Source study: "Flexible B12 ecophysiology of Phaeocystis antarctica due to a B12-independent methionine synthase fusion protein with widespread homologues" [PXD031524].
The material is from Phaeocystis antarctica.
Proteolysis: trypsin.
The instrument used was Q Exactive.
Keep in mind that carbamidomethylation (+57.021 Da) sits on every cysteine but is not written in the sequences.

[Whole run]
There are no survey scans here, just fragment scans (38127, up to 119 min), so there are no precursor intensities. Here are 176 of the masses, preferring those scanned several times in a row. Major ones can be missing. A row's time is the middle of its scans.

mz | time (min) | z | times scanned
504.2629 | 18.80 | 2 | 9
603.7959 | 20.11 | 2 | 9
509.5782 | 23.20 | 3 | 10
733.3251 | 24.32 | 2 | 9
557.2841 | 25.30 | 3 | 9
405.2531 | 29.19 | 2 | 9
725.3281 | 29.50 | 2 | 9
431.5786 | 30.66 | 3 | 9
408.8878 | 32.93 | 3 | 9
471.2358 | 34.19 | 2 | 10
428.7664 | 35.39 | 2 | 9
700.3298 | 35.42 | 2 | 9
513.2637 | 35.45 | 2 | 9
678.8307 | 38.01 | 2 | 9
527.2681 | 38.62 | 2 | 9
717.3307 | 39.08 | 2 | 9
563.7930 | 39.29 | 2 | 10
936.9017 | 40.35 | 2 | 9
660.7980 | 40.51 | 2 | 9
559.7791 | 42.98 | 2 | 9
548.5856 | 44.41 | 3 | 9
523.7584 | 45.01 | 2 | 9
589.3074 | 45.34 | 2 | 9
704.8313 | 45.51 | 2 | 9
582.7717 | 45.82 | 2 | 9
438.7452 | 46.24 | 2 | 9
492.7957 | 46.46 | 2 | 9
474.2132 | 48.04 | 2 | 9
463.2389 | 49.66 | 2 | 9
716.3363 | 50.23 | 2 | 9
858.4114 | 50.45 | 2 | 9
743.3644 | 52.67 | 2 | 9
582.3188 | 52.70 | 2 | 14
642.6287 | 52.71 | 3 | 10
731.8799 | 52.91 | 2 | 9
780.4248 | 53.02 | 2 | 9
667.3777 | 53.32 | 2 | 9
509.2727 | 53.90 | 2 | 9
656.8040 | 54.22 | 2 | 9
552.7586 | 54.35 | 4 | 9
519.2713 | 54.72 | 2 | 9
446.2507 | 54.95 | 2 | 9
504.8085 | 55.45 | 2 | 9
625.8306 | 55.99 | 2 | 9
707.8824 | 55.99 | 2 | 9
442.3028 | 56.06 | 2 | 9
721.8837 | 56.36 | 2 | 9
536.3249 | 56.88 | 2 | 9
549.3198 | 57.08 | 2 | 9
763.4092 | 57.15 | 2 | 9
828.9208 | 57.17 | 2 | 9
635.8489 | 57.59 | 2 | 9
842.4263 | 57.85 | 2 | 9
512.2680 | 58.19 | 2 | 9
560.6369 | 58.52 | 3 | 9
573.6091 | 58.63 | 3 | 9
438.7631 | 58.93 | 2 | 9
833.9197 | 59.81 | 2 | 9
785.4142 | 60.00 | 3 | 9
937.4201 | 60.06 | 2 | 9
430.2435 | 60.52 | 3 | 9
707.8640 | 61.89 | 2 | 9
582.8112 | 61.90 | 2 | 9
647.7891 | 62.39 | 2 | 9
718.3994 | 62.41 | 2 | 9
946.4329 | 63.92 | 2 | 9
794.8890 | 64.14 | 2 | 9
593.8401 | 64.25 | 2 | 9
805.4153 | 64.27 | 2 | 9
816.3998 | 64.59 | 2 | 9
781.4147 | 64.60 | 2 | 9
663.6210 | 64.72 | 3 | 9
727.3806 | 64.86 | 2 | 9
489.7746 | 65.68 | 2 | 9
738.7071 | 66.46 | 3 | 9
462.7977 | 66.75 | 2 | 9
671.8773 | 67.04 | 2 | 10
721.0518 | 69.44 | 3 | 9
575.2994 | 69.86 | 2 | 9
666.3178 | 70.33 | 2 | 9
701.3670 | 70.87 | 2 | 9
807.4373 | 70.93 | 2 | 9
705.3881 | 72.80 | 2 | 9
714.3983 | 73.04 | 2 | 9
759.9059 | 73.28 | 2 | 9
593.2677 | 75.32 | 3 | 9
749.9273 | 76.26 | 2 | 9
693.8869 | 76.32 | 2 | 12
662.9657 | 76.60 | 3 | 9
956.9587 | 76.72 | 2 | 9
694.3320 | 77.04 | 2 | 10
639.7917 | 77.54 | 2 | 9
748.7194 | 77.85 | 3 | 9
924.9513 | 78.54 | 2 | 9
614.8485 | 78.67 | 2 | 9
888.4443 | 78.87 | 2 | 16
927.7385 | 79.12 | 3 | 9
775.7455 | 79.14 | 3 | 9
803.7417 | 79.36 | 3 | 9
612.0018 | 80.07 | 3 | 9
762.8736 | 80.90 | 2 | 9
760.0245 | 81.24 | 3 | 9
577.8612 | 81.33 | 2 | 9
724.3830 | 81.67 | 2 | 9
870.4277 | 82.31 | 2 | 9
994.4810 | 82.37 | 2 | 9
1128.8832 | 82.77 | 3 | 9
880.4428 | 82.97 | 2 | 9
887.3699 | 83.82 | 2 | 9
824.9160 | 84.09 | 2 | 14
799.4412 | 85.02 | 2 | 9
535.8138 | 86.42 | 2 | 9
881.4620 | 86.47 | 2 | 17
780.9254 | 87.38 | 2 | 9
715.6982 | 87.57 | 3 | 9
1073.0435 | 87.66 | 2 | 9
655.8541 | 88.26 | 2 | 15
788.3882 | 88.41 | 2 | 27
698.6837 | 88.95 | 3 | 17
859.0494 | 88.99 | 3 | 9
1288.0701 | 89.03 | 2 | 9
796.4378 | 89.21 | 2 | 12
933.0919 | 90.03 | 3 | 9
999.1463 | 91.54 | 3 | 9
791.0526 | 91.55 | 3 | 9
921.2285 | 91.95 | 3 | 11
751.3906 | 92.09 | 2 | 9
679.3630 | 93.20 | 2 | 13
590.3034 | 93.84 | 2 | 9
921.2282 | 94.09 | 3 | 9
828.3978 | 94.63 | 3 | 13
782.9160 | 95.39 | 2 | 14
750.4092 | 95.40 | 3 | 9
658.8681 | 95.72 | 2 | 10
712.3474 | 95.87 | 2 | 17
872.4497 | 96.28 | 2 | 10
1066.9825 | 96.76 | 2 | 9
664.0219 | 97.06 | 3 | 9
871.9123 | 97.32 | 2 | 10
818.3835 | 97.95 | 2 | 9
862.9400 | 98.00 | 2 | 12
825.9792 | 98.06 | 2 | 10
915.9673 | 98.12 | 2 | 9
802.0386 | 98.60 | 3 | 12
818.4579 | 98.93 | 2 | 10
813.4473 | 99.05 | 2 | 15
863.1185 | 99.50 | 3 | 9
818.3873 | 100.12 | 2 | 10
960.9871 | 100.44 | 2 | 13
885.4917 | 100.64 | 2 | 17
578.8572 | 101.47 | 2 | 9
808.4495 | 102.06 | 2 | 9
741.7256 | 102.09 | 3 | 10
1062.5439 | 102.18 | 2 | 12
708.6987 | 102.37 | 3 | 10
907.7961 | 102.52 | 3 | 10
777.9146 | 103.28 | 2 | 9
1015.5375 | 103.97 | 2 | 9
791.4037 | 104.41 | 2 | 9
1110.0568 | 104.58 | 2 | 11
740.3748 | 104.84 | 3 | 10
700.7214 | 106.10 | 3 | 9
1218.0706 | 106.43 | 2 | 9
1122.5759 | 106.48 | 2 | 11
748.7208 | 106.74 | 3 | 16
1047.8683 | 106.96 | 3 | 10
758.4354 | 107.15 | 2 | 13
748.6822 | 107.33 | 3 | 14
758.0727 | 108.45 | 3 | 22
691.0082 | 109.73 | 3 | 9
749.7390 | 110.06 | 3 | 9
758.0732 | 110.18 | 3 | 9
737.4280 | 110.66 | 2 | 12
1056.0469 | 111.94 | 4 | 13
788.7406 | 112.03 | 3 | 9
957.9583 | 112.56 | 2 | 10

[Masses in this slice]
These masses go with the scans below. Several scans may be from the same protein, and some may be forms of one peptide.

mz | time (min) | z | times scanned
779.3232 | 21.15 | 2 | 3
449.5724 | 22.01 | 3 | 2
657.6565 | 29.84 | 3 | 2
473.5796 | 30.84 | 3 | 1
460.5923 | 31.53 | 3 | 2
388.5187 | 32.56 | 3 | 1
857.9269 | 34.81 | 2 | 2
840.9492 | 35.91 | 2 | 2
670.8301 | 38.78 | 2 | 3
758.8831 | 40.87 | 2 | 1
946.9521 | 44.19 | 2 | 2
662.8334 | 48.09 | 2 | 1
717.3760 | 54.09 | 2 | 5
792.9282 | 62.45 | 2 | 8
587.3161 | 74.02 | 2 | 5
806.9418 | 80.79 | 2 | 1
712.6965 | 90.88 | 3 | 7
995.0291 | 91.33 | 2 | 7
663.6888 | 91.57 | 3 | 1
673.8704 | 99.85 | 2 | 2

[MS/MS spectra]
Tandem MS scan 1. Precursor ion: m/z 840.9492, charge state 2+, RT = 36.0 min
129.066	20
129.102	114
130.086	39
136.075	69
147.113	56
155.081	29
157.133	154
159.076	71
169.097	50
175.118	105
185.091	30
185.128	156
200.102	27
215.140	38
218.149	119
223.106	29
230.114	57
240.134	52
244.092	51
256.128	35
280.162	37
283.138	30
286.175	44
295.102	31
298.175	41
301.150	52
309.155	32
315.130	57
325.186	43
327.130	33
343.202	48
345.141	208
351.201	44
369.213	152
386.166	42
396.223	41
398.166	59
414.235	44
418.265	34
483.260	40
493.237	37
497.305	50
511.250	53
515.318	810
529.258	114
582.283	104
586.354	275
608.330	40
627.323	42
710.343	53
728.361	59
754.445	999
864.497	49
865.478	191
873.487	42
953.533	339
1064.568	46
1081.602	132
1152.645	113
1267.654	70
Peptide candidates: {"ALTGADAQAQPAAPSLAK": "99%"}
Source protein: Uncharacterized protein (PANT1444_LOCUS16520, A0A7S0F2W7)
Peak labels:
129.066	20	GA internal
129.102	114	y1-H2O
130.086	39	y1-NH3
136.075	69	?
147.113	56	y1
155.081	29	?
157.133	154	a2
159.076	71	TG internal
169.097	50	PA internal
175.118	105	?
185.091	30	PS internal
185.128	156	b2
200.102	27	AQ internal
215.140	38	LT internal
218.149	119	y2
223.106	29	?
230.114	57	TGA internal
240.134	52	PAA internal
244.092	51	GAD internal
256.128	35	APS internal
280.162	37	?
283.138	30	?
286.175	44	b3
295.102	31	?
298.175	41	PSL internal
301.150	52	?
309.155	32	?
315.130	57	DAQ internal
325.186	43	b4-H2O
327.130	33	?
343.202	48	b4
345.141	208	TGAD internal
351.201	44	?
369.213	152	APSL internal
386.166	42	ADAQ internal
396.223	41	b5-H2O
398.166	59	?
414.235	44	b5
418.265	34	y4
483.260	40	?
493.237	37	?
497.305	50	y5-H2O
511.250	53	b6-H2O
515.318	810	y5
529.258	114	b6
582.283	104	b7-H2O
586.354	275	y6
608.330	40	?
627.323	42	?
710.343	53	b8-H2O
728.361	59	b8
754.445	999	y8
864.497	49	y9-H2O
865.478	191	y9-NH3
873.487	42	?
953.533	339	y10
1064.568	46	y11-NH3
1081.602	132	y11
1152.645	113	y12
1267.654	70	y13

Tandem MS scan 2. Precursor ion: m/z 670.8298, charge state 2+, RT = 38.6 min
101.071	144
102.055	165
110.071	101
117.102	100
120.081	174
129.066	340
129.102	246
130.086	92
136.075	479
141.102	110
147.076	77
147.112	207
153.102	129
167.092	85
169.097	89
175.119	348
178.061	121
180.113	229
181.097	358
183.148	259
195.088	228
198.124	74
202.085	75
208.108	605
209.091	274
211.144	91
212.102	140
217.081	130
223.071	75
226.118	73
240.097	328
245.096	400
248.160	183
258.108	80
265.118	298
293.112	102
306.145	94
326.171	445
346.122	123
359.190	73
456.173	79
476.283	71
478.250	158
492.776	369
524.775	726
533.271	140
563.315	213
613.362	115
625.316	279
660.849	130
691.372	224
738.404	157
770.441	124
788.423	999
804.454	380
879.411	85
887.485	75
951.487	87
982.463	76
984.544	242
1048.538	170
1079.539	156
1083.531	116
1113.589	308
Peptide candidates: {"YEPM(ox)LQSTSLR": "99%"}
Source protein: Uncharacterized protein (PANT1444_LOCUS11019, A0A6T7RXJ0)
Peak labels:
101.071	144	immonium Q
102.055	165	immonium E
110.071	101	?
117.102	100	?
120.081	174	?
129.066	340	?
129.102	246	?
130.086	92	?
136.075	479	immonium Y
141.102	110	?
147.076	77	?
147.112	207	?
153.102	129	?
167.092	85	?
169.097	89	?
175.119	348	y1
178.061	121	?
180.113	229	?
181.097	358	?
183.148	259	?
195.088	228	?
198.124	74	?
202.085	75	?
208.108	605	?
209.091	274	?
211.144	91	?
212.102	140	?
217.081	130	?
223.071	75	?
226.118	73	?
240.097	328	?
245.096	400	?
248.160	183	?
258.108	80	?
265.118	298	a2
293.112	102	b2
306.145	94	?
326.171	445	?
346.122	123	?
359.190	73	?
456.173	79	?
476.283	71	y4
478.250	158	?
492.776	369	y9-CH4SO++
524.775	726	y9++
533.271	140	?
563.315	213	y5
613.362	115	?
625.316	279	?
660.849	130	?
691.372	224	y6
738.404	157	?
770.441	124	?
788.423	999	?
804.454	380	y7
879.411	85	?
887.485	75	?
951.487	87	y8
982.463	76	?
984.544	242	y9-CH4SO
1048.538	170	y9
1079.539	156	?
1083.531	116	?
1113.589	308	y10-CH4SO

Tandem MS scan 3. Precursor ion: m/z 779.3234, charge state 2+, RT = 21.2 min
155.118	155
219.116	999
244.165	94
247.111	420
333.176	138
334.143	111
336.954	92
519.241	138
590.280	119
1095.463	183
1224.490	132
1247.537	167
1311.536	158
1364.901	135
Peptide candidates: {"M(ox)VAAAPCAMDM(ox)TEK": "30%", "M(ox)VAAAPCAM(ox)DMTEK": "30%"}
Source protein: Uncharacterized protein (PANT1444_LOCUS13248, A0A7S0EVB2), if the peptide is right
Peak labels, assuming the first:
155.118	155	?
219.116	999	a2
244.165	94	?
247.111	420	b2
333.176	138	?
334.143	111	?
336.954	92	?
519.241	138	?
590.280	119	?
1095.463	183	?
1224.490	132	?
1247.537	167	y12-CH4SO
1311.536	158	y12
1364.901	135	?

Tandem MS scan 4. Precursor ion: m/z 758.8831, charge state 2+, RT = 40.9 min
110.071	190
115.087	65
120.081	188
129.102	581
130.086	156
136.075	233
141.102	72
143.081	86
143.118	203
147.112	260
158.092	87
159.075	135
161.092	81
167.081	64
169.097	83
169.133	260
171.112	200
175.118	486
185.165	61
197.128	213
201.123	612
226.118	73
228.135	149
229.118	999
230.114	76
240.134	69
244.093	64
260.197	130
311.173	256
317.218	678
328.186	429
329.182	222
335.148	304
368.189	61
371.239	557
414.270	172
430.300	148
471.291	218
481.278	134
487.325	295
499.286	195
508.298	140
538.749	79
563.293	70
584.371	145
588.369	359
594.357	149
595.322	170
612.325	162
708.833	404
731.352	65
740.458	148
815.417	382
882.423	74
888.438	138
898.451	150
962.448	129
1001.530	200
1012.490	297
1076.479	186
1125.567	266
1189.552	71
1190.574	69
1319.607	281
Peptide candidates: {"DLVLNM(ox)GYSHPVR": "99%"}
Source protein: Ribosomal protein L6 (rpl6, G9FI75)
Peak labels:
110.071	190	immonium H
115.087	65	?
120.081	188	?
129.102	581	?
130.086	156	?
136.075	233	immonium Y
141.102	72	?
143.081	86	?
143.118	203	?
147.112	260	?
158.092	87	y1-NH3
159.075	135	?
161.092	81	?
167.081	64	?
169.097	83	?
169.133	260	?
171.112	200	?
175.118	486	y1
185.165	61	?
197.128	213	?
201.123	612	a2
226.118	73	?
228.135	149	?
229.118	999	b2
230.114	76	?
240.134	69	?
244.093	64	?
260.197	130	?
311.173	256	?
317.218	678	?
328.186	429	b3
329.182	222	?
335.148	304	?
368.189	61	?
371.239	557	y3
414.270	172	?
430.300	148	?
471.291	218	?
481.278	134	?
487.325	295	?
499.286	195	?
508.298	140	y4
538.749	79	y9++
563.293	70	?
584.371	145	?
588.369	359	?
594.357	149	?
595.322	170	?
612.325	162	?
708.833	404	?
731.352	65	?
740.458	148	?
815.417	382	y7
882.423	74	?
888.438	138	?
898.451	150	y8-CH4SO
962.448	129	y8
1001.530	200	?
1012.490	297	y9-CH4SO
1076.479	186	?
1125.567	266	?
1189.552	71	?
1190.574	69	?
1319.607	281	?

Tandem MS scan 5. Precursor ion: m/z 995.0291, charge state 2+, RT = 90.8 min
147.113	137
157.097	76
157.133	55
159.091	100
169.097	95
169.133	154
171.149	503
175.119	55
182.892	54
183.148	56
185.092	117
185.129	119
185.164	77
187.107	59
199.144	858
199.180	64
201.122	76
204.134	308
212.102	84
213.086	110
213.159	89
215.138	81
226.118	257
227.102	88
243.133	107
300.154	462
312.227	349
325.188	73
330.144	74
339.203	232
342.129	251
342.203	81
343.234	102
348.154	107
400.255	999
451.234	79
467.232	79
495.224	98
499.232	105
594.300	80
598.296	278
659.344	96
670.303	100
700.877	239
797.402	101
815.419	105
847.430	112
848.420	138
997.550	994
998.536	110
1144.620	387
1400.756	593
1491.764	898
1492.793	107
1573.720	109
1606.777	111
Peptide candidates: {"VVIADPSYFPQLCVPVGK": "99%"}
Source protein: Rab GDP dissociation inhibitor (PANT1444_LOCUS17475, A0A7S0HWU8)
Peak labels:
147.113	137	y1
157.097	76	VG internal
157.133	55	IA-CO internal
159.091	100	?
169.097	95	?
169.133	154	?
171.149	503	a2
175.119	55	?
182.892	54	?
183.148	56	?
185.092	117	PS internal
185.129	119	IA internal
185.164	77	VI-CO internal
187.107	59	y2-NH3
199.144	858	b2
199.180	64	?
201.122	76	?
204.134	308	y2
212.102	84	?
213.086	110	DP internal
213.159	89	VI internal
215.138	81	?
226.118	257	PQ internal
227.102	88	?
243.133	107	?
300.154	462	IAD internal
312.227	349	b3
325.188	73	?
330.144	74	PSY-H2O internal
339.203	232	PQL internal
342.129	251	?
342.203	81	?
343.234	102	?
348.154	107	PSY internal
400.255	999	y4
451.234	79	?
467.232	79	?
495.224	98	PSYF internal
499.232	105	PQLC internal
594.300	80	?
598.296	278	PQLCV internal
659.344	96	?
670.303	100	?
700.877	239	?
797.402	101	?
815.419	105	?
847.430	112	?
848.420	138	?
997.550	994	y9
998.536	110	?
1144.620	387	y10
1400.756	593	?
1491.764	898	y13
1492.793	107	?
1573.720	109	?
1606.777	111	y14

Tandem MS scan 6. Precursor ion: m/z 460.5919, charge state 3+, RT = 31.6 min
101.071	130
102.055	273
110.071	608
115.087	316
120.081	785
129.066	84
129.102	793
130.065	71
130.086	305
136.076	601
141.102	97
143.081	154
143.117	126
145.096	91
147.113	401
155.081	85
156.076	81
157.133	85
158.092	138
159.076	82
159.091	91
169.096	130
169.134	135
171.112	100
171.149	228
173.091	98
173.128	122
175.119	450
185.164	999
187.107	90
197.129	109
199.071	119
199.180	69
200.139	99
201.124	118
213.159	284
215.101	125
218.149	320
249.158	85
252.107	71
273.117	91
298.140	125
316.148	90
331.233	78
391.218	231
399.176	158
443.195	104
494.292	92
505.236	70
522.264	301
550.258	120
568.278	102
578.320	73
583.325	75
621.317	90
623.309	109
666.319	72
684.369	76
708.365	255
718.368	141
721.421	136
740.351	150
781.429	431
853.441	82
Peptide candidates: {"VIVDTAPTGHTLR": "90%"}
Source protein: ArsA/GET3 Anion-transporting ATPase-like domain-containing protein (PANT1444_LOCUS188, A0A7S0HAV3)
Peak labels:
101.071	130	?
102.055	273	?
110.071	608	immonium H
115.087	316	?
120.081	785	?
129.066	84	?
129.102	793	?
130.065	71	?
130.086	305	?
136.076	601	?
141.102	97	?
143.081	154	?
143.117	126	?
145.096	91	?
147.113	401	?
155.081	85	?
156.076	81	?
157.133	85	?
158.092	138	y1-NH3
159.076	82	?
159.091	91	?
169.096	130	?
169.134	135	?
171.112	100	?
171.149	228	?
173.091	98	?
173.128	122	?
175.119	450	y1
185.164	999	a2
187.107	90	?
197.129	109	?
199.071	119	?
199.180	69	?
200.139	99	?
201.124	118	?
213.159	284	b2
215.101	125	?
218.149	320	?
249.158	85	?
252.107	71	?
273.117	91	?
298.140	125	VDT-H2O internal
316.148	90	VDT internal
331.233	78	?
391.218	231	y7++
399.176	158	?
443.195	104	?
494.292	92	?
505.236	70	?
522.264	301	?
550.258	120	?
568.278	102	?
578.320	73	?
583.325	75	y5
621.317	90	?
623.309	109	?
666.319	72	?
684.369	76	?
708.365	255	?
718.368	141	?
721.421	136	?
740.351	150	?
781.429	431	y7
853.441	82	?

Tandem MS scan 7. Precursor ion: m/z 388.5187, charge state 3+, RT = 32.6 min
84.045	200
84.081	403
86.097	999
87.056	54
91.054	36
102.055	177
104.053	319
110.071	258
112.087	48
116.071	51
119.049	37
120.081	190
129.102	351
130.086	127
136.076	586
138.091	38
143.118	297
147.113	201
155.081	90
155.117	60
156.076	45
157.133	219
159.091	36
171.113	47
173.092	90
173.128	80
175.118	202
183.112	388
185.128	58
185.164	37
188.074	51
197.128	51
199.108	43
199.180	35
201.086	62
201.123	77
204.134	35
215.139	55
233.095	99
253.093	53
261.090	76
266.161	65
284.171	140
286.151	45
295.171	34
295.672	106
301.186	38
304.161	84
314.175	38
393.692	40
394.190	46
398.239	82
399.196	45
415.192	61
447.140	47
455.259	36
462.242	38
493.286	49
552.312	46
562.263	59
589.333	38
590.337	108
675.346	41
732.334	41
Peptide candidates: {"EVMELYDHK": "98%"}
Source protein: 6-pyruvoyltetrahydropterin synthase (PANT1444_LOCUS5220, A0A7S0E831)
Peak labels:
84.045	200	immonium E-H2O
84.081	403	immonium K-NH3
86.097	999	immonium L/I
87.056	54	?
91.054	36	?
102.055	177	a1
104.053	319	immonium M
110.071	258	immonium H
112.087	48	?
116.071	51	?
119.049	37	?
120.081	190	?
129.102	351	y1-H2O
130.086	127	y1-NH3
136.076	586	immonium Y
138.091	38	?
143.118	297	?
147.113	201	y1
155.081	90	?
155.117	60	?
156.076	45	?
157.133	219	?
159.091	36	?
171.113	47	?
173.092	90	?
173.128	80	?
175.118	202	?
183.112	388	?
185.128	58	?
185.164	37	?
188.074	51	?
197.128	51	?
199.108	43	?
199.180	35	?
201.086	62	?
201.123	77	a2
204.134	35	?
215.139	55	?
233.095	99	ME-CO internal
253.093	53	DH internal
261.090	76	ME internal
266.161	65	y2-H2O
284.171	140	y2
286.151	45	?
295.171	34	?
295.672	106	?
301.186	38	?
304.161	84	?
314.175	38	?
393.692	40	y6-H2O++
394.190	46	?
398.239	82	?
399.196	45	y3
415.192	61	?
447.140	47	?
455.259	36	?
462.242	38	?
493.286	49	?
552.312	46	?
562.263	59	y4
589.333	38	?
590.337	108	?
675.346	41	y5
732.334	41	?

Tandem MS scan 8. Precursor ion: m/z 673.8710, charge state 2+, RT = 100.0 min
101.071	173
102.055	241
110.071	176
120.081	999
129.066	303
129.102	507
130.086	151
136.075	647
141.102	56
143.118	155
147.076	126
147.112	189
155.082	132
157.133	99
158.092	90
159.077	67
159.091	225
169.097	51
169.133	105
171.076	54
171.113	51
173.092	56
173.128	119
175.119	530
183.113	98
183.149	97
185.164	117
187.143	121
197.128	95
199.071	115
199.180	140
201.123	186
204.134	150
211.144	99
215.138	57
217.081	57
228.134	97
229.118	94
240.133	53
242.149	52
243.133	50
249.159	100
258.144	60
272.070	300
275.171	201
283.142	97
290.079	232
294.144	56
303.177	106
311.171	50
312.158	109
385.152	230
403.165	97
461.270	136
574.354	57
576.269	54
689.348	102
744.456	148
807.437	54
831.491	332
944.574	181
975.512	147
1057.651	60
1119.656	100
Peptide candidates: {"ECLLSGLLSVAGK": "99%"}
Source protein: Rab GDP dissociation inhibitor (PANT1444_LOCUS17475, A0A7S0HWU8)
Peak labels:
101.071	173	?
102.055	241	a1
110.071	176	?
120.081	999	?
129.066	303	?
129.102	507	y1-H2O
130.086	151	y1-NH3
136.075	647	?
141.102	56	?
143.118	155	?
147.076	126	?
147.112	189	y1
155.082	132	?
157.133	99	?
158.092	90	?
159.077	67	?
159.091	225	?
169.097	51	?
169.133	105	?
171.076	54	?
171.113	51	?
173.092	56	?
173.128	119	?
175.119	530	?
183.113	98	?
183.149	97	?
185.164	117	?
187.143	121	?
197.128	95	?
199.071	115	?
199.180	140	?
201.123	186	?
204.134	150	y2
211.144	99	?
215.138	57	?
217.081	57	?
228.134	97	VAG internal
229.118	94	?
240.133	53	?
242.149	52	?
243.133	50	?
249.159	100	?
258.144	60	y3-NH3
272.070	300	b2-H2O
275.171	201	y3
283.142	97	?
290.079	232	b2
294.144	56	?
303.177	106	?
311.171	50	?
312.158	109	?
385.152	230	b3-H2O
403.165	97	b3
461.270	136	y5
574.354	57	y6
576.269	54	?
689.348	102	?
744.456	148	y8
807.437	54	?
831.491	332	y9
944.574	181	y10
975.512	147	?
1057.651	60	y11
1119.656	100	?

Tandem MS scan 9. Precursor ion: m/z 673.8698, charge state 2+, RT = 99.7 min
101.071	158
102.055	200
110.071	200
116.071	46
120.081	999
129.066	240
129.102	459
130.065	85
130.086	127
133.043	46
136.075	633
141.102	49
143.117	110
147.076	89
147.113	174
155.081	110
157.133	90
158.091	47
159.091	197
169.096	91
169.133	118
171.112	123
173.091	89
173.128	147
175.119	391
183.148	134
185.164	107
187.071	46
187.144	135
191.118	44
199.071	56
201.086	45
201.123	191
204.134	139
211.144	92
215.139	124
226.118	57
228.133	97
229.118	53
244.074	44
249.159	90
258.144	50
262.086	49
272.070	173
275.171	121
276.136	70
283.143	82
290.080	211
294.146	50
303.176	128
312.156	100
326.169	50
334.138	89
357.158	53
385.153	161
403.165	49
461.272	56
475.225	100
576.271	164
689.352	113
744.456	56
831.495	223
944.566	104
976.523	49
The same precursor as scan 8 and at about the same time. The peaks in common include scan 8's b3, y1, y2, y3, y5, y8, y9 and y10.
Peptide candidates: {"ECLLSGLLSVAGK": "99%"}
Source protein: Rab GDP dissociation inhibitor (PANT1444_LOCUS17475, A0A7S0HWU8)
Peak labels:
101.071	158	?
102.055	200	a1
110.071	200	?
116.071	46	?
120.081	999	?
129.066	240	?
129.102	459	y1-H2O
130.065	85	?
130.086	127	y1-NH3
133.043	46	immonium C(cam)
136.075	633	?
141.102	49	?
143.117	110	?
147.076	89	?
147.113	174	y1
155.081	110	?
157.133	90	?
158.091	47	?
159.091	197	?
169.096	91	?
169.133	118	?
171.112	123	?
173.091	89	?
173.128	147	?
175.119	391	?
183.148	134	?
185.164	107	?
187.071	46	?
187.144	135	?
191.118	44	?
199.071	56	?
201.086	45	?
201.123	191	?
204.134	139	y2
211.144	92	?
215.139	124	?
226.118	57	?
228.133	97	VAG internal
229.118	53	?
244.074	44	?
249.159	90	?
258.144	50	y3-NH3
262.086	49	a2
272.070	173	b2-H2O
275.171	121	y3
276.136	70	?
283.143	82	?
290.080	211	b2
294.146	50	?
303.176	128	?
312.156	100	?
326.169	50	?
334.138	89	?
357.158	53	?
385.153	161	b3-H2O
403.165	49	b3
461.272	56	y5
475.225	100	?
576.271	164	?
689.352	113	?
744.456	56	y8
831.495	223	y9
944.566	104	y10
976.523	49	?

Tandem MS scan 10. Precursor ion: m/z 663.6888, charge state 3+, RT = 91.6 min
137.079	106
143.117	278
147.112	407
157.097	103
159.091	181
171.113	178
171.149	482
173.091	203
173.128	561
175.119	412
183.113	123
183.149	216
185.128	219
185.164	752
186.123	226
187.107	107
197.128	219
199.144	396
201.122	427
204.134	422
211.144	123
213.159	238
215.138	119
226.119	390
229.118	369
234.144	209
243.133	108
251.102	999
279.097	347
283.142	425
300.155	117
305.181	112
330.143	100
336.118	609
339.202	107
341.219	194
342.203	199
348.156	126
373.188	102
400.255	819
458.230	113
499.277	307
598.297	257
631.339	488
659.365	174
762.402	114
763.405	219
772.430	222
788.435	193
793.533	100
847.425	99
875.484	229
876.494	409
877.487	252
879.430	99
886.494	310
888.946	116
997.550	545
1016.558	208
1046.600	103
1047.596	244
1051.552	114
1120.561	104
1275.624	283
The same neutral mass as scan 5, at another charge. Recurring here: scan 5's b2, y1, y2, y4 and y9.
Peptide candidates: {"VVIADPSYFPQLCVPVGK": "90%"}
Source protein: Rab GDP dissociation inhibitor (PANT1444_LOCUS17475, A0A7S0HWU8)
Peak labels:
137.079	106	?
143.117	278	?
147.112	407	y1
157.097	103	?
159.091	181	?
171.113	178	?
171.149	482	a2
173.091	203	?
173.128	561	?
175.119	412	?
183.113	123	?
183.149	216	?
185.128	219	?
185.164	752	?
186.123	226	y2-H2O
187.107	107	y2-NH3
197.128	219	?
199.144	396	b2
201.122	427	?
204.134	422	y2
211.144	123	?
213.159	238	?
215.138	119	?
226.119	390	?
229.118	369	?
234.144	209	?
243.133	108	?
251.102	999	?
279.097	347	?
283.142	425	?
300.155	117	IAD internal
305.181	112	?
330.143	100	PSY-H2O internal
336.118	609	?
339.202	107	PQL internal
341.219	194	?
342.203	199	?
348.156	126	PSY internal
373.188	102	FPQ internal
400.255	819	y4
458.230	113	?
499.277	307	y9++
598.297	257	PQLCV internal
631.339	488	?
659.365	174	?
762.402	114	?
763.405	219	?
772.430	222	y7
788.435	193	?
793.533	100	?
847.425	99	?
875.484	229	?
876.494	409	?
877.487	252	?
879.430	99	?
886.494	310	?
888.946	116	?
997.550	545	y9
1016.558	208	?
1046.600	103	?
1047.596	244	?
1051.552	114	?
1120.561	104	?
1275.624	283	?

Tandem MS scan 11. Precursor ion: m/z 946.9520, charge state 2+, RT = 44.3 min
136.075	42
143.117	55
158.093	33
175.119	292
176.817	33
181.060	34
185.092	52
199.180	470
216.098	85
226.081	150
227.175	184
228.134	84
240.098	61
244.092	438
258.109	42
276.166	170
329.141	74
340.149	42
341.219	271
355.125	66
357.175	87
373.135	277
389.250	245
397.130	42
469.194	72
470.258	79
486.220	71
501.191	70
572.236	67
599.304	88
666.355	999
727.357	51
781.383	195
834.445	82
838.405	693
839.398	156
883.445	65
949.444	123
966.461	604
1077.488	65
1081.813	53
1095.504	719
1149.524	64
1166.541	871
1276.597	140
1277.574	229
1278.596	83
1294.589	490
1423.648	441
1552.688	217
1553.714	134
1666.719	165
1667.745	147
Peptide candidates: {"LINEEQAEQGDGGYLTR": "99%"}
Source protein: ArsA/GET3 Anion-transporting ATPase-like domain-containing protein (PANT1444_LOCUS188, A0A7S0HAV3)
Peak labels:
136.075	42	immonium Y
143.117	55	?
158.093	33	y1-NH3
175.119	292	y1
176.817	33	?
181.060	34	?
185.092	52	?
199.180	470	a2
216.098	85	NE-CO internal
226.081	150	NE-H2O internal
227.175	184	b2
228.134	84	IN internal
240.098	61	EQ-H2O internal
244.092	438	NE internal
258.109	42	EQ internal
276.166	170	y2
329.141	74	?
340.149	42	?
341.219	271	b3
355.125	66	NEE-H2O internal
357.175	87	INE internal
373.135	277	NEE internal
389.250	245	y3
397.130	42	?
469.194	72	?
470.258	79	b4
486.220	71	INEE internal
501.191	70	NEEQ internal
572.236	67	?
599.304	88	b5
666.355	999	y6
727.357	51	b6
781.383	195	y7
834.445	82	?
838.405	693	y8
839.398	156	?
883.445	65	?
949.444	123	y9-NH3
966.461	604	y9
1077.488	65	y10-H2O
1081.813	53	?
1095.504	719	y10
1149.524	64	y11-NH3
1166.541	871	y11
1276.597	140	y12-H2O
1277.574	229	y12-NH3
1278.596	83	?
1294.589	490	y12
1423.648	441	y13
1552.688	217	y14
1553.714	134	?
1666.719	165	y15
1667.745	147	?

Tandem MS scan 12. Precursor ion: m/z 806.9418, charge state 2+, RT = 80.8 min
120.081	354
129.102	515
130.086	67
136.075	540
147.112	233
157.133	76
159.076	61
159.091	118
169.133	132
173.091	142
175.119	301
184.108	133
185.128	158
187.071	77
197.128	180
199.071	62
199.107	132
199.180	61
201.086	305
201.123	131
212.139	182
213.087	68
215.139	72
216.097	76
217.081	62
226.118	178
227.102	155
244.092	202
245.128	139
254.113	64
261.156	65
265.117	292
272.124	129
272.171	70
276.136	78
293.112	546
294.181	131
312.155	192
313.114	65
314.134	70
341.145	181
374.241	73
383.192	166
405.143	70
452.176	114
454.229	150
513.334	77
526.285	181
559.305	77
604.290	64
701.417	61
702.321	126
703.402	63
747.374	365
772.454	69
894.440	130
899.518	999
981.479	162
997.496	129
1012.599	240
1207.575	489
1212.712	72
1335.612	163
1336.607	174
Peptide candidates: {"EAAESLIPVTVELGGK": "99%"}
Source protein: Aldehyde dehydrogenase domain-containing protein (PANT1444_LOCUS3514, A0A6T7PQX6)
Peak labels:
120.081	354	?
129.102	515	y1-H2O
130.086	67	y1-NH3
136.075	540	?
147.112	233	y1
157.133	76	?
159.076	61	?
159.091	118	?
169.133	132	?
173.091	142	a2
175.119	301	?
184.108	133	?
185.128	158	?
187.071	77	?
197.128	180	?
199.071	62	?
199.107	132	?
199.180	61	?
201.086	305	b2
201.123	131	?
212.139	182	?
213.087	68	?
215.139	72	?
216.097	76	?
217.081	62	?
226.118	178	?
227.102	155	?
244.092	202	?
245.128	139	?
254.113	64	b3-H2O
261.156	65	y3
265.117	292	?
272.124	129	b3
272.171	70	?
276.136	78	?
293.112	546	?
294.181	131	?
312.155	192	?
313.114	65	?
314.134	70	?
341.145	181	?
374.241	73	y4
383.192	166	?
405.143	70	?
452.176	114	?
454.229	150	?
513.334	77	?
526.285	181	PVTVE internal
559.305	77	?
604.290	64	?
701.417	61	?
702.321	126	?
703.402	63	y7
747.374	365	?
772.454	69	?
894.440	130	?
899.518	999	y9
981.479	162	?
997.496	129	?
1012.599	240	y10
1207.575	489	?
1212.712	72	y12
1335.612	163	?
1336.607	174	?

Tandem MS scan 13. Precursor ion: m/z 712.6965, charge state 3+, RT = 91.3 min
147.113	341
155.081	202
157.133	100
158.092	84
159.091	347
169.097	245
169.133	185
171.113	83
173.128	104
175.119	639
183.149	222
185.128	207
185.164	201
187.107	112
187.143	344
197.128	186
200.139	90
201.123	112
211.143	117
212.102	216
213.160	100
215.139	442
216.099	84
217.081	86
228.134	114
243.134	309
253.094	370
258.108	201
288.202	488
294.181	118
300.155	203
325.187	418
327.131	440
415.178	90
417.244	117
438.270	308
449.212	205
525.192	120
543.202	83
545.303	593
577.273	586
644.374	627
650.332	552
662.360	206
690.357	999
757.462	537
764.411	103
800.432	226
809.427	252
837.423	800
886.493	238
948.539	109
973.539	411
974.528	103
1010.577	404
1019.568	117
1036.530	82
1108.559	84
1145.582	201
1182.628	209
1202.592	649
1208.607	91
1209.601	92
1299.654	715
Peptide candidates: {"DHPVQLFPGGDSELVQELR": "99%"}
Source protein: AAA+ ATPase domain-containing protein (PANT1444_LOCUS8057, A0A7S0EH16)
Peak labels:
147.113	341	?
155.081	202	PG internal
157.133	100	?
158.092	84	y1-NH3
159.091	347	?
169.097	245	?
169.133	185	PV-CO internal
171.113	83	?
173.128	104	?
175.119	639	y1
183.149	222	?
185.128	207	?
185.164	201	LV-CO internal
187.107	112	?
187.143	344	?
197.128	186	PV internal
200.139	90	VQ-CO internal
201.123	112	?
211.143	117	?
212.102	216	PGG internal
213.160	100	LV internal
215.139	442	EL-CO internal
216.099	84	?
217.081	86	SE internal
228.134	114	VQ internal
243.134	309	EL internal
253.094	370	b2
258.108	201	QE internal
288.202	488	y2
294.181	118	?
300.155	203	?
325.187	418	PVQ internal
327.131	440	PGGD internal
415.178	90	?
417.244	117	y3
438.270	308	PVQL internal
449.212	205	b4
525.192	120	?
543.202	83	PGGDSE internal
545.303	593	y4
577.273	586	b5
644.374	627	y5
650.332	552	y12++
662.360	206	a6
690.357	999	b6
757.462	537	y6
764.411	103	?
800.432	226	?
809.427	252	a7
837.423	800	b7
886.493	238	y7
948.539	109	?
973.539	411	y8
974.528	103	?
1010.577	404	?
1019.568	117	?
1036.530	82	?
1108.559	84	?
1145.582	201	y10
1182.628	209	?
1202.592	649	y11
1208.607	91	?
1209.601	92	?
1299.654	715	y12

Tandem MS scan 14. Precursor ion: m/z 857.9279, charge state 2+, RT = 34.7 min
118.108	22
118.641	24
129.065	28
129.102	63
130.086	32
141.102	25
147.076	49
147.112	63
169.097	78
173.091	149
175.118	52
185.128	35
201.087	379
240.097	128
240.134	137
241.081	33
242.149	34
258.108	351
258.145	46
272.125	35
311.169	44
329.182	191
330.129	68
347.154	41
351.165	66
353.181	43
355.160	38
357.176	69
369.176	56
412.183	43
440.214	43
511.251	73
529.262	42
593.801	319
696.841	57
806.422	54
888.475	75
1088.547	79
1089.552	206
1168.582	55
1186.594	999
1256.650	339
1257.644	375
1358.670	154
Peptide candidates: {"AEGVTAPPADETQSLTK": "99%"}
Source protein: Sugar phosphate transporter domain-containing protein (PANT1444_LOCUS11502, A0A7S0ETA6)
Peak labels:
118.108	22	?
118.641	24	?
129.065	28	?
129.102	63	y1-H2O
130.086	32	y1-NH3
141.102	25	AP-CO internal
147.076	49	?
147.112	63	y1
169.097	78	AP internal
173.091	149	a2
175.118	52	?
185.128	35	?
201.087	379	b2
240.097	128	b3-H2O
240.134	137	GVT-H2O internal
241.081	33	?
242.149	34	?
258.108	351	b3
258.145	46	GVT internal
272.125	35	?
311.169	44	?
329.182	191	a4
330.129	68	?
347.154	41	?
351.165	66	?
353.181	43	?
355.160	38	?
357.176	69	b4
369.176	56	?
412.183	43	?
440.214	43	b5-H2O
511.251	73	b6-H2O
529.262	42	b6
593.801	319	y11++
696.841	57	?
806.422	54	y7
888.475	75	?
1088.547	79	?
1089.552	206	y10
1168.582	55	y11-H2O
1186.594	999	y11
1256.650	339	?
1257.644	375	y12
1358.670	154	y13

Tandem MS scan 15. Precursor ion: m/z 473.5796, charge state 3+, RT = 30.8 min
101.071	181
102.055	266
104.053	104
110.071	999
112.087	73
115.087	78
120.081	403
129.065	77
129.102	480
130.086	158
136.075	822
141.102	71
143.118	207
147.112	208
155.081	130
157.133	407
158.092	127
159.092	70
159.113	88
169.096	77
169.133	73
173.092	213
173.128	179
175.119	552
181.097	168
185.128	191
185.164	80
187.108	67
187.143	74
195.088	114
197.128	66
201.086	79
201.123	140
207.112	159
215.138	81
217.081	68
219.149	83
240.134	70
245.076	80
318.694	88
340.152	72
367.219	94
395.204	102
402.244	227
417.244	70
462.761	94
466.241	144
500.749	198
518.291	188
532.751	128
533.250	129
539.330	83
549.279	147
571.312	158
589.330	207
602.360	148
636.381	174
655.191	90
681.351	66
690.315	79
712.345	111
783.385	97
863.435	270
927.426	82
Peptide candidates: {"LAAVHGGTYM(ox)LNR": "99%"}
Source protein: Rab GDP dissociation inhibitor (PANT1444_LOCUS17475, A0A7S0HWU8)
Peak labels:
101.071	181	?
102.055	266	?
104.053	104	immonium M
110.071	999	immonium H
112.087	73	immonium R-NH3
115.087	78	?
120.081	403	?
129.065	77	?
129.102	480	?
130.086	158	?
136.075	822	immonium Y
141.102	71	?
143.118	207	?
147.112	208	?
155.081	130	?
157.133	407	a2
158.092	127	y1-NH3
159.092	70	?
159.113	88	?
169.096	77	?
169.133	73	?
173.092	213	?
173.128	179	?
175.119	552	y1
181.097	168	?
185.128	191	b2
185.164	80	?
187.108	67	?
187.143	74	?
195.088	114	?
197.128	66	?
201.086	79	?
201.123	140	?
207.112	159	?
215.138	81	?
217.081	68	?
219.149	83	?
240.134	70	?
245.076	80	?
318.694	88	?
340.152	72	?
367.219	94	?
395.204	102	?
402.244	227	y3
417.244	70	?
462.761	94	?
466.241	144	?
500.749	198	y9-CH4SO++
518.291	188	?
532.751	128	y9++
533.250	129	y9++ isotope
539.330	83	?
549.279	147	y4
571.312	158	?
589.330	207	?
602.360	148	?
636.381	174	?
655.191	90	?
681.351	66	?
690.315	79	?
712.345	111	y5
783.385	97	?
863.435	270	y8-CH4SO
927.426	82	y8

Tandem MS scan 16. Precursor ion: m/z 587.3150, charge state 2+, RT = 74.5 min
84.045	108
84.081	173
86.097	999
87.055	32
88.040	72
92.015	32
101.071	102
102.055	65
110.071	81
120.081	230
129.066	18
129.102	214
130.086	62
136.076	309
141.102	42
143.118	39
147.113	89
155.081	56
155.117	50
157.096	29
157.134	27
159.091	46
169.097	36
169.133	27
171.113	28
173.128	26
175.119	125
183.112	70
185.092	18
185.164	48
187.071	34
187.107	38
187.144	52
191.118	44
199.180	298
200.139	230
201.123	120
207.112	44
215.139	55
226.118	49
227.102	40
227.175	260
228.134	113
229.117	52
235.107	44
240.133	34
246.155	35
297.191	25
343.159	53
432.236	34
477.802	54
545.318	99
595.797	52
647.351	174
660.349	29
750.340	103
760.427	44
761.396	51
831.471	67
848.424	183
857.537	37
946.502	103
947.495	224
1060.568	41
Peptide candidates: {"NLDALPEFVR": "99%"}
Source protein: 6-pyruvoyltetrahydropterin synthase (PANT1444_LOCUS5220, A0A7S0E831)
Peak labels:
84.045	108	immonium E-H2O
84.081	173	?
86.097	999	immonium L/I
87.055	32	a1
88.040	72	immonium D
92.015	32	?
101.071	102	?
102.055	65	immonium E
110.071	81	?
120.081	230	immonium F
129.066	18	?
129.102	214	?
130.086	62	?
136.076	309	?
141.102	42	?
143.118	39	?
147.113	89	?
155.081	56	?
155.117	50	?
157.096	29	?
157.134	27	?
159.091	46	?
169.097	36	?
169.133	27	?
171.113	28	?
173.128	26	?
175.119	125	y1
183.112	70	?
185.092	18	?
185.164	48	?
187.071	34	?
187.107	38	?
187.144	52	?
191.118	44	?
199.180	298	?
200.139	230	a2
201.123	120	?
207.112	44	?
215.139	55	?
226.118	49	?
227.102	40	?
227.175	260	?
228.134	113	b2
229.117	52	?
235.107	44	?
240.133	34	?
246.155	35	?
297.191	25	?
343.159	53	b3
432.236	34	?
477.802	54	?
545.318	99	?
595.797	52	?
647.351	174	y5
660.349	29	?
750.340	103	?
760.427	44	y6
761.396	51	?
831.471	67	y7
848.424	183	?
857.537	37	?
946.502	103	y8
947.495	224	?
1060.568	41	?

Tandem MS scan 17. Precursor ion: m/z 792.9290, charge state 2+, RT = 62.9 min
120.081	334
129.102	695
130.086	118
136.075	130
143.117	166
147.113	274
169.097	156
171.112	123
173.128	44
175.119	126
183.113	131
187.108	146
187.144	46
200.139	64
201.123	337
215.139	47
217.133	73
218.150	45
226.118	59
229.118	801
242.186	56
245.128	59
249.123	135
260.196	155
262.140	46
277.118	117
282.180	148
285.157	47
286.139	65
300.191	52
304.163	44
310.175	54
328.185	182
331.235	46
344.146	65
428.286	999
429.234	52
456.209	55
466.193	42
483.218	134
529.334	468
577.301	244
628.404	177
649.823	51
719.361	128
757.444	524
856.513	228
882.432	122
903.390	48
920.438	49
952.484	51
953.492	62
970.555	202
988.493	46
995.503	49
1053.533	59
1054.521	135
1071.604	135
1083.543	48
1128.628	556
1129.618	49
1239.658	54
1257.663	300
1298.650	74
Peptide candidates: {"LDVEGTNVEVTPALK": "99%"}
Source protein: Uncharacterized protein (PANT1444_LOCUS11019, A0A6T7RXJ0)
Peak labels:
120.081	334	?
129.102	695	y1-H2O
130.086	118	y1-NH3
136.075	130	?
143.117	166	?
147.113	274	y1
169.097	156	PA internal
171.112	123	?
173.128	44	?
175.119	126	?
183.113	131	?
187.108	146	?
187.144	46	?
200.139	64	?
201.123	337	a2
215.139	47	?
217.133	73	?
218.150	45	?
226.118	59	?
229.118	801	b2
242.186	56	y2-H2O
245.128	59	?
249.123	135	?
260.196	155	y2
262.140	46	?
277.118	117	?
282.180	148	PAL internal
285.157	47	?
286.139	65	VEG internal
300.191	52	a3
304.163	44	?
310.175	54	b3-H2O
328.185	182	b3
331.235	46	y3
344.146	65	DVE internal
428.286	999	y4
429.234	52	VEVT internal
456.209	55	?
466.193	42	?
483.218	134	?
529.334	468	y5
577.301	244	?
628.404	177	y6
649.823	51	?
719.361	128	?
757.444	524	y7
856.513	228	y8
882.432	122	?
903.390	48	?
920.438	49	?
952.484	51	?
953.492	62	?
970.555	202	y9
988.493	46	?
995.503	49	?
1053.533	59	?
1054.521	135	?
1071.604	135	y10
1083.543	48	?
1128.628	556	y11
1129.618	49	?
1239.658	54	y12-H2O
1257.663	300	y12
1298.650	74	?

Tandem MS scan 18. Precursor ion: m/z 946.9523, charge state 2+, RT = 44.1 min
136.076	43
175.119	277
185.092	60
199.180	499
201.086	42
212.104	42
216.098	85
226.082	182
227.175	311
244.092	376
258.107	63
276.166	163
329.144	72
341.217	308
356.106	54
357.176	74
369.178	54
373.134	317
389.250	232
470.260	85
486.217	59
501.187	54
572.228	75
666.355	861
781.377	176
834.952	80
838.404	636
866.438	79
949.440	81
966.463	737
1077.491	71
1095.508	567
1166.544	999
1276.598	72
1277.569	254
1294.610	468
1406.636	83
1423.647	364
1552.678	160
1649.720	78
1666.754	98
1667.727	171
The same precursor as scan 11 and at about the same time. The peaks in common include scan 11's y7, y8, y9, y10, y11, y12, y13 and y14.
Peptide candidates: {"LINEEQAEQGDGGYLTR": "99%"}
Source protein: ArsA/GET3 Anion-transporting ATPase-like domain-containing protein (PANT1444_LOCUS188, A0A7S0HAV3)
Peak labels:
136.076	43	immonium Y
175.119	277	y1
185.092	60	?
199.180	499	a2
201.086	42	AE internal
212.104	42	?
216.098	85	NE-CO internal
226.082	182	NE-H2O internal
227.175	311	b2
244.092	376	NE internal
258.107	63	EQ internal
276.166	163	y2
329.144	72	EQA internal
341.217	308	b3
356.106	54	?
357.176	74	INE internal
369.178	54	?
373.134	317	NEE internal
389.250	232	y3
470.260	85	b4
486.217	59	INEE internal
501.187	54	?
572.228	75	?
666.355	861	y6
781.377	176	y7
834.952	80	?
838.404	636	y8
866.438	79	?
949.440	81	y9-NH3
966.463	737	y9
1077.491	71	y10-H2O
1095.508	567	y10
1166.544	999	y11
1276.598	72	y12-H2O
1277.569	254	y12-NH3
1294.610	468	y12
1406.636	83	?
1423.647	364	y13
1552.678	160	y14
1649.720	78	?
1666.754	98	?
1667.727	171	?

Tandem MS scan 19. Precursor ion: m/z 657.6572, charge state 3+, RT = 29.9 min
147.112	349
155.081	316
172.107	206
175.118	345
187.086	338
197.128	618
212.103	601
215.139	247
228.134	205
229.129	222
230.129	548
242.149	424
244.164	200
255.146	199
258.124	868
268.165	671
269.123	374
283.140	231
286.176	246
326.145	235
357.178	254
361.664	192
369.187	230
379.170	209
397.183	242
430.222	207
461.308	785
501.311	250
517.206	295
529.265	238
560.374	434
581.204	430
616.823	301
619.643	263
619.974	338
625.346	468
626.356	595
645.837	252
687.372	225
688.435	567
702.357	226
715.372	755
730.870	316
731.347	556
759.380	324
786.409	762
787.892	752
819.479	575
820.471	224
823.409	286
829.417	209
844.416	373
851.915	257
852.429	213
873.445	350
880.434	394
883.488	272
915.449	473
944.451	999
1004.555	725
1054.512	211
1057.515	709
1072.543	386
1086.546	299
Peptide candidates: {"GGPGGAGGGGGGPMGQMQVGK(me3)SK": "85%"}
Source protein: AAA+ ATPase domain-containing protein (PANT1444_LOCUS8057, A0A7S0EH16)
Peak labels:
147.112	349	y1
155.081	316	?
172.107	206	?
175.118	345	?
187.086	338	?
197.128	618	?
212.103	601	b3
215.139	247	?
228.134	205	?
229.129	222	?
230.129	548	?
242.149	424	?
244.164	200	?
255.146	199	?
258.124	868	?
268.165	671	?
269.123	374	b4
283.140	231	PGGA internal
286.176	246	?
326.145	235	b5
357.178	254	?
361.664	192	?
369.187	230	a6
379.170	209	b6-H2O
397.183	242	b6
430.222	207	?
461.308	785	y4
501.311	250	?
517.206	295	?
529.265	238	?
560.374	434	y5
581.204	430	?
616.823	301	y11++
619.643	263	y21+++
619.974	338	y21+++ isotope
625.346	468	?
626.356	595	?
645.837	252	?
687.372	225	?
688.435	567	y6
702.357	226	y14++
715.372	755	?
730.870	316	y15++
731.347	556	?
759.380	324	y16++
786.409	762	?
787.892	752	y17++
819.479	575	y7
820.471	224	?
823.409	286	y18++
829.417	209	?
844.416	373	?
851.915	257	y19++
852.429	213	?
873.445	350	?
880.434	394	y20++
883.488	272	?
915.449	473	?
944.451	999	?
1004.555	725	y9
1054.512	211	?
1057.515	709	?
1072.543	386	?
1086.546	299	?

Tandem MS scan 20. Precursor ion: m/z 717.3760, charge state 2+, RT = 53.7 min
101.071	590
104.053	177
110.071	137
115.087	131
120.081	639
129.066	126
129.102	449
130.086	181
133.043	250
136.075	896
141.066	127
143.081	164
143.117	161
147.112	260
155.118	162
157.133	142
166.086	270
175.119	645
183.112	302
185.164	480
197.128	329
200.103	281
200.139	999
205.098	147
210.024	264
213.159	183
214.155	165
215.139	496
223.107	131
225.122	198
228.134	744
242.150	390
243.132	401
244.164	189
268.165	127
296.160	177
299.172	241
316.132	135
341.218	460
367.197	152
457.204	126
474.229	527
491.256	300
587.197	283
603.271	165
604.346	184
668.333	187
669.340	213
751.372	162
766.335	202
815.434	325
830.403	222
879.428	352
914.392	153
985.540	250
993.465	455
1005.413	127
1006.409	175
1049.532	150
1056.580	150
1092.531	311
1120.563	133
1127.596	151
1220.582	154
Peptide candidates: {"ELAAGLQM(ox)LGSATR": "99%"}
Source protein: Rab GDP dissociation inhibitor (PANT1444_LOCUS17475, A0A7S0HWU8)
Peak labels:
101.071	590	immonium Q
104.053	177	immonium M
110.071	137	?
115.087	131	?
120.081	639	?
129.066	126	?
129.102	449	?
130.086	181	?
133.043	250	?
136.075	896	?
141.066	127	?
143.081	164	?
143.117	161	?
147.112	260	?
155.118	162	?
157.133	142	?
166.086	270	?
175.119	645	y1
183.112	302	?
185.164	480	?
197.128	329	?
200.103	281	AAG internal
200.139	999	?
205.098	147	?
210.024	264	?
213.159	183	?
214.155	165	?
215.139	496	a2
223.107	131	?
225.122	198	b2-H2O
228.134	744	?
242.150	390	AGL internal
243.132	401	b2
244.164	189	?
268.165	127	?
296.160	177	b3-H2O
299.172	241	?
316.132	135	?
341.218	460	?
367.197	152	b4-H2O
457.204	126	?
474.229	527	y5-NH3
491.256	300	y5
587.197	283	?
603.271	165	?
604.346	184	y6
668.333	187	?
669.340	213	?
751.372	162	y7
766.335	202	?
815.434	325	y8-CH4SO
830.403	222	b8
879.428	352	y8
914.392	153	?
985.540	250	y10-CH4SO
993.465	455	?
1005.413	127	?
1006.409	175	?
1049.532	150	y10
1056.580	150	y11-CH4SO
1092.531	311	?
1120.563	133	y11
1127.596	151	?
1220.582	154	?

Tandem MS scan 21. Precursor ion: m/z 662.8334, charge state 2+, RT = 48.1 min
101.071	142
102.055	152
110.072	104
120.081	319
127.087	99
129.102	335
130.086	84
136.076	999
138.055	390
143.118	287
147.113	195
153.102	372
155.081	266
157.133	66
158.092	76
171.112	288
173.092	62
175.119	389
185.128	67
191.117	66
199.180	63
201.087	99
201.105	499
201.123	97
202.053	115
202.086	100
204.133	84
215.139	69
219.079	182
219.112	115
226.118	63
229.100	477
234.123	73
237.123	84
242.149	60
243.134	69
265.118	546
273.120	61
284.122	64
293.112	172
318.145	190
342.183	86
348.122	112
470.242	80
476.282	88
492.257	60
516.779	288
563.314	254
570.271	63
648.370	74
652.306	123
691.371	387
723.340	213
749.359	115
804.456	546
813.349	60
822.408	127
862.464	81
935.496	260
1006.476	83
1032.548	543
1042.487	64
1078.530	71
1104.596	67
Against scan 2, this peptide measures about 15.99 Da lighter. The peaks in common include scan 2's b2, y1, y4, y5, y6 and y7. Shifted by that mass, divided by the ion's charge: that scan's y8 to 935.496, y9 to 1032.548, y9++ to 516.779.
Peptide candidates: {"YEPMLQSTSLR": "99%"}
Source protein: Uncharacterized protein (PANT1444_LOCUS11019, A0A6T7RXJ0)
Peak labels:
101.071	142	immonium Q
102.055	152	immonium E
110.072	104	?
120.081	319	?
127.087	99	?
129.102	335	?
130.086	84	?
136.076	999	immonium Y
138.055	390	?
143.118	287	?
147.113	195	?
153.102	372	?
155.081	266	?
157.133	66	?
158.092	76	y1-NH3
171.112	288	?
173.092	62	?
175.119	389	y1
185.128	67	?
191.117	66	?
199.180	63	?
201.087	99	?
201.105	499	?
201.123	97	?
202.053	115	?
202.086	100	?
204.133	84	?
215.139	69	?
219.079	182	?
219.112	115	?
226.118	63	?
229.100	477	?
234.123	73	?
237.123	84	?
242.149	60	?
243.134	69	?
265.118	546	a2
273.120	61	?
284.122	64	?
293.112	172	b2
318.145	190	?
342.183	86	PML internal
348.122	112	?
470.242	80	PMLQ internal
476.282	88	y4
492.257	60	?
516.779	288	y9++
563.314	254	y5
570.271	63	?
648.370	74	?
652.306	123	?
691.371	387	y6
723.340	213	?
749.359	115	?
804.456	546	y7
813.349	60	?
822.408	127	?
862.464	81	?
935.496	260	y8
1006.476	83	?
1032.548	543	y9
1042.487	64	?
1078.530	71	?
1104.596	67	?

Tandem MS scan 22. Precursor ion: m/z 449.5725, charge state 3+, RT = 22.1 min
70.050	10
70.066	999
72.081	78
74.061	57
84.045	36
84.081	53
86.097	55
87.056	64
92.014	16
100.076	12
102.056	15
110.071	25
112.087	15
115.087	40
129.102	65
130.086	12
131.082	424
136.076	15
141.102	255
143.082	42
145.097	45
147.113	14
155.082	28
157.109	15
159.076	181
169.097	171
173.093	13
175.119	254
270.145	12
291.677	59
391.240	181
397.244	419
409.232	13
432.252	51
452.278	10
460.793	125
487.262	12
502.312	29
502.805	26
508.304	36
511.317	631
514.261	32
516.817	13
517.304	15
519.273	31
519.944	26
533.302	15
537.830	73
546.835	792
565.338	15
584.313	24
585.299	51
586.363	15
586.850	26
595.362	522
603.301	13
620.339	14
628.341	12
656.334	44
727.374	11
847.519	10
Peptide candidates: {"VREEAAASTGSLR": "90%"}
Source protein: Uncharacterized protein (PANT1444_LOCUS16534, A0A7S0F2T6)
Peak labels:
70.050	10	?
70.066	999	?
72.081	78	immonium V
74.061	57	immonium T
84.045	36	immonium E-H2O
84.081	53	?
86.097	55	immonium L/I
87.056	64	?
92.014	16	?
100.076	12	?
102.056	15	immonium E
110.071	25	?
112.087	15	immonium R-NH3
115.087	40	?
129.102	65	?
130.086	12	?
131.082	424	?
136.076	15	?
141.102	255	?
143.082	42	?
145.097	45	?
147.113	14	?
155.082	28	?
157.109	15	y1-H2O
159.076	181	?
169.097	171	?
173.093	13	?
175.119	254	y1
270.145	12	?
291.677	59	?
391.240	181	?
397.244	419	?
409.232	13	?
432.252	51	y4
452.278	10	?
460.793	125	?
487.262	12	?
502.312	29	?
502.805	26	?
508.304	36	?
511.317	631	?
514.261	32	b4
516.817	13	?
517.304	15	?
519.273	31	?
519.944	26	?
533.302	15	y5
537.830	73	?
546.835	792	?
565.338	15	?
584.313	24	?
585.299	51	b5
586.363	15	?
586.850	26	?
595.362	522	?
603.301	13	y6-NH3
620.339	14	y6
628.341	12	a6
656.334	44	b6
727.374	11	b7
847.519	10	?

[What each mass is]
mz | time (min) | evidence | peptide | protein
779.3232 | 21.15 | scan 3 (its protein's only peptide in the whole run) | M(ox)VAAAPCAMDM(ox)TEK (only a guess) | Uncharacterized protein (A0A7S0EVB2), if the peptide is right (rests on one peptide)
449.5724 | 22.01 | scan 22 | VREEAAASTGSLR | Uncharacterized protein (A0A7S0F2T6)
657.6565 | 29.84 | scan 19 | GGPGGAGGGGGGPMGQMQVGK(me3)SK | AAA+ ATPase domain-containing protein (A0A7S0EH16)
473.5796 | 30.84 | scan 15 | LAAVHGGTYM(ox)LNR | Rab GDP dissociation inhibitor (A0A7S0HWU8)
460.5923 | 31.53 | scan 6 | VIVDTAPTGHTLR | ArsA/GET3 Anion-transporting ATPase-like domain-containing protein (A0A7S0HAV3)
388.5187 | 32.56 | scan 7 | EVMELYDHK | 6-pyruvoyltetrahydropterin synthase (A0A7S0E831)
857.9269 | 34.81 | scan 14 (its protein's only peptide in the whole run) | AEGVTAPPADETQSLTK | Sugar phosphate transporter domain-containing protein (A0A7S0ETA6) (rests on one peptide)
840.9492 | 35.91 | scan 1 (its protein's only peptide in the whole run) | ALTGADAQAQPAAPSLAK | Uncharacterized protein (A0A7S0F2W7) (rests on one peptide)
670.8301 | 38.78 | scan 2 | YEPM(ox)LQSTSLR | Uncharacterized protein (A0A6T7RXJ0)
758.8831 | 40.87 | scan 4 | DLVLNM(ox)GYSHPVR | rpl6
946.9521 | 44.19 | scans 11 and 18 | LINEEQAEQGDGGYLTR | ArsA/GET3 Anion-transporting ATPase-like domain-containing protein (A0A7S0HAV3)
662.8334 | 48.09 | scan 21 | YEPMLQSTSLR | Uncharacterized protein (A0A6T7RXJ0)
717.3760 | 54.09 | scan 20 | ELAAGLQM(ox)LGSATR | Rab GDP dissociation inhibitor (A0A7S0HWU8)
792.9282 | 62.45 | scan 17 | LDVEGTNVEVTPALK | Uncharacterized protein (A0A6T7RXJ0)
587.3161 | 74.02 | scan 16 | NLDALPEFVR | 6-pyruvoyltetrahydropterin synthase (A0A7S0E831)
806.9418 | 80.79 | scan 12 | EAAESLIPVTVELGGK | Aldehyde dehydrogenase domain-containing protein (A0A6T7PQX6)
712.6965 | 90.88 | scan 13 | DHPVQLFPGGDSELVQELR | AAA+ ATPase domain-containing protein (A0A7S0EH16)
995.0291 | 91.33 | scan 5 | VVIADPSYFPQLCVPVGK | Rab GDP dissociation inhibitor (A0A7S0HWU8)
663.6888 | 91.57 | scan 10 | VVIADPSYFPQLCVPVGK | Rab GDP dissociation inhibitor (A0A7S0HWU8)
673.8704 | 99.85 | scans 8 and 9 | ECLLSGLLSVAGK | Rab GDP dissociation inhibitor (A0A7S0HWU8)

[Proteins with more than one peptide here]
- Scans 2, 17 and 21: 2 peptides of Uncharacterized protein (PANT1444_LOCUS11019, A0A6T7RXJ0). These scans cover residues 61-75 and 89-99 of its 198 residues.
- Scans 5, 8, 9, 10, 15 and 20: 4 peptides of Rab GDP dissociation inhibitor (PANT1444_LOCUS17475, A0A7S0HWU8). These scans cover residues 23-35, 262-274, 310-327 and 404-417 of its 476 residues.
- Scans 6, 11 and 18: 2 peptides of ArsA/GET3 Anion-transporting ATPase-like domain-containing protein (PANT1444_LOCUS188, A0A7S0HAV3). These scans cover residues 134-146 and 264-280 of its 333 residues.
- Scans 7 and 16: 2 peptides of 6-pyruvoyltetrahydropterin synthase (PANT1444_LOCUS5220, A0A7S0E831). These scans cover residues 70-88 of its 161 residues.
- Scans 13 and 19: 2 peptides of AAA+ ATPase domain-containing protein (PANT1444_LOCUS8057, A0A7S0EH16). These scans cover residues 122-140 and 187-209 of its 349 residues.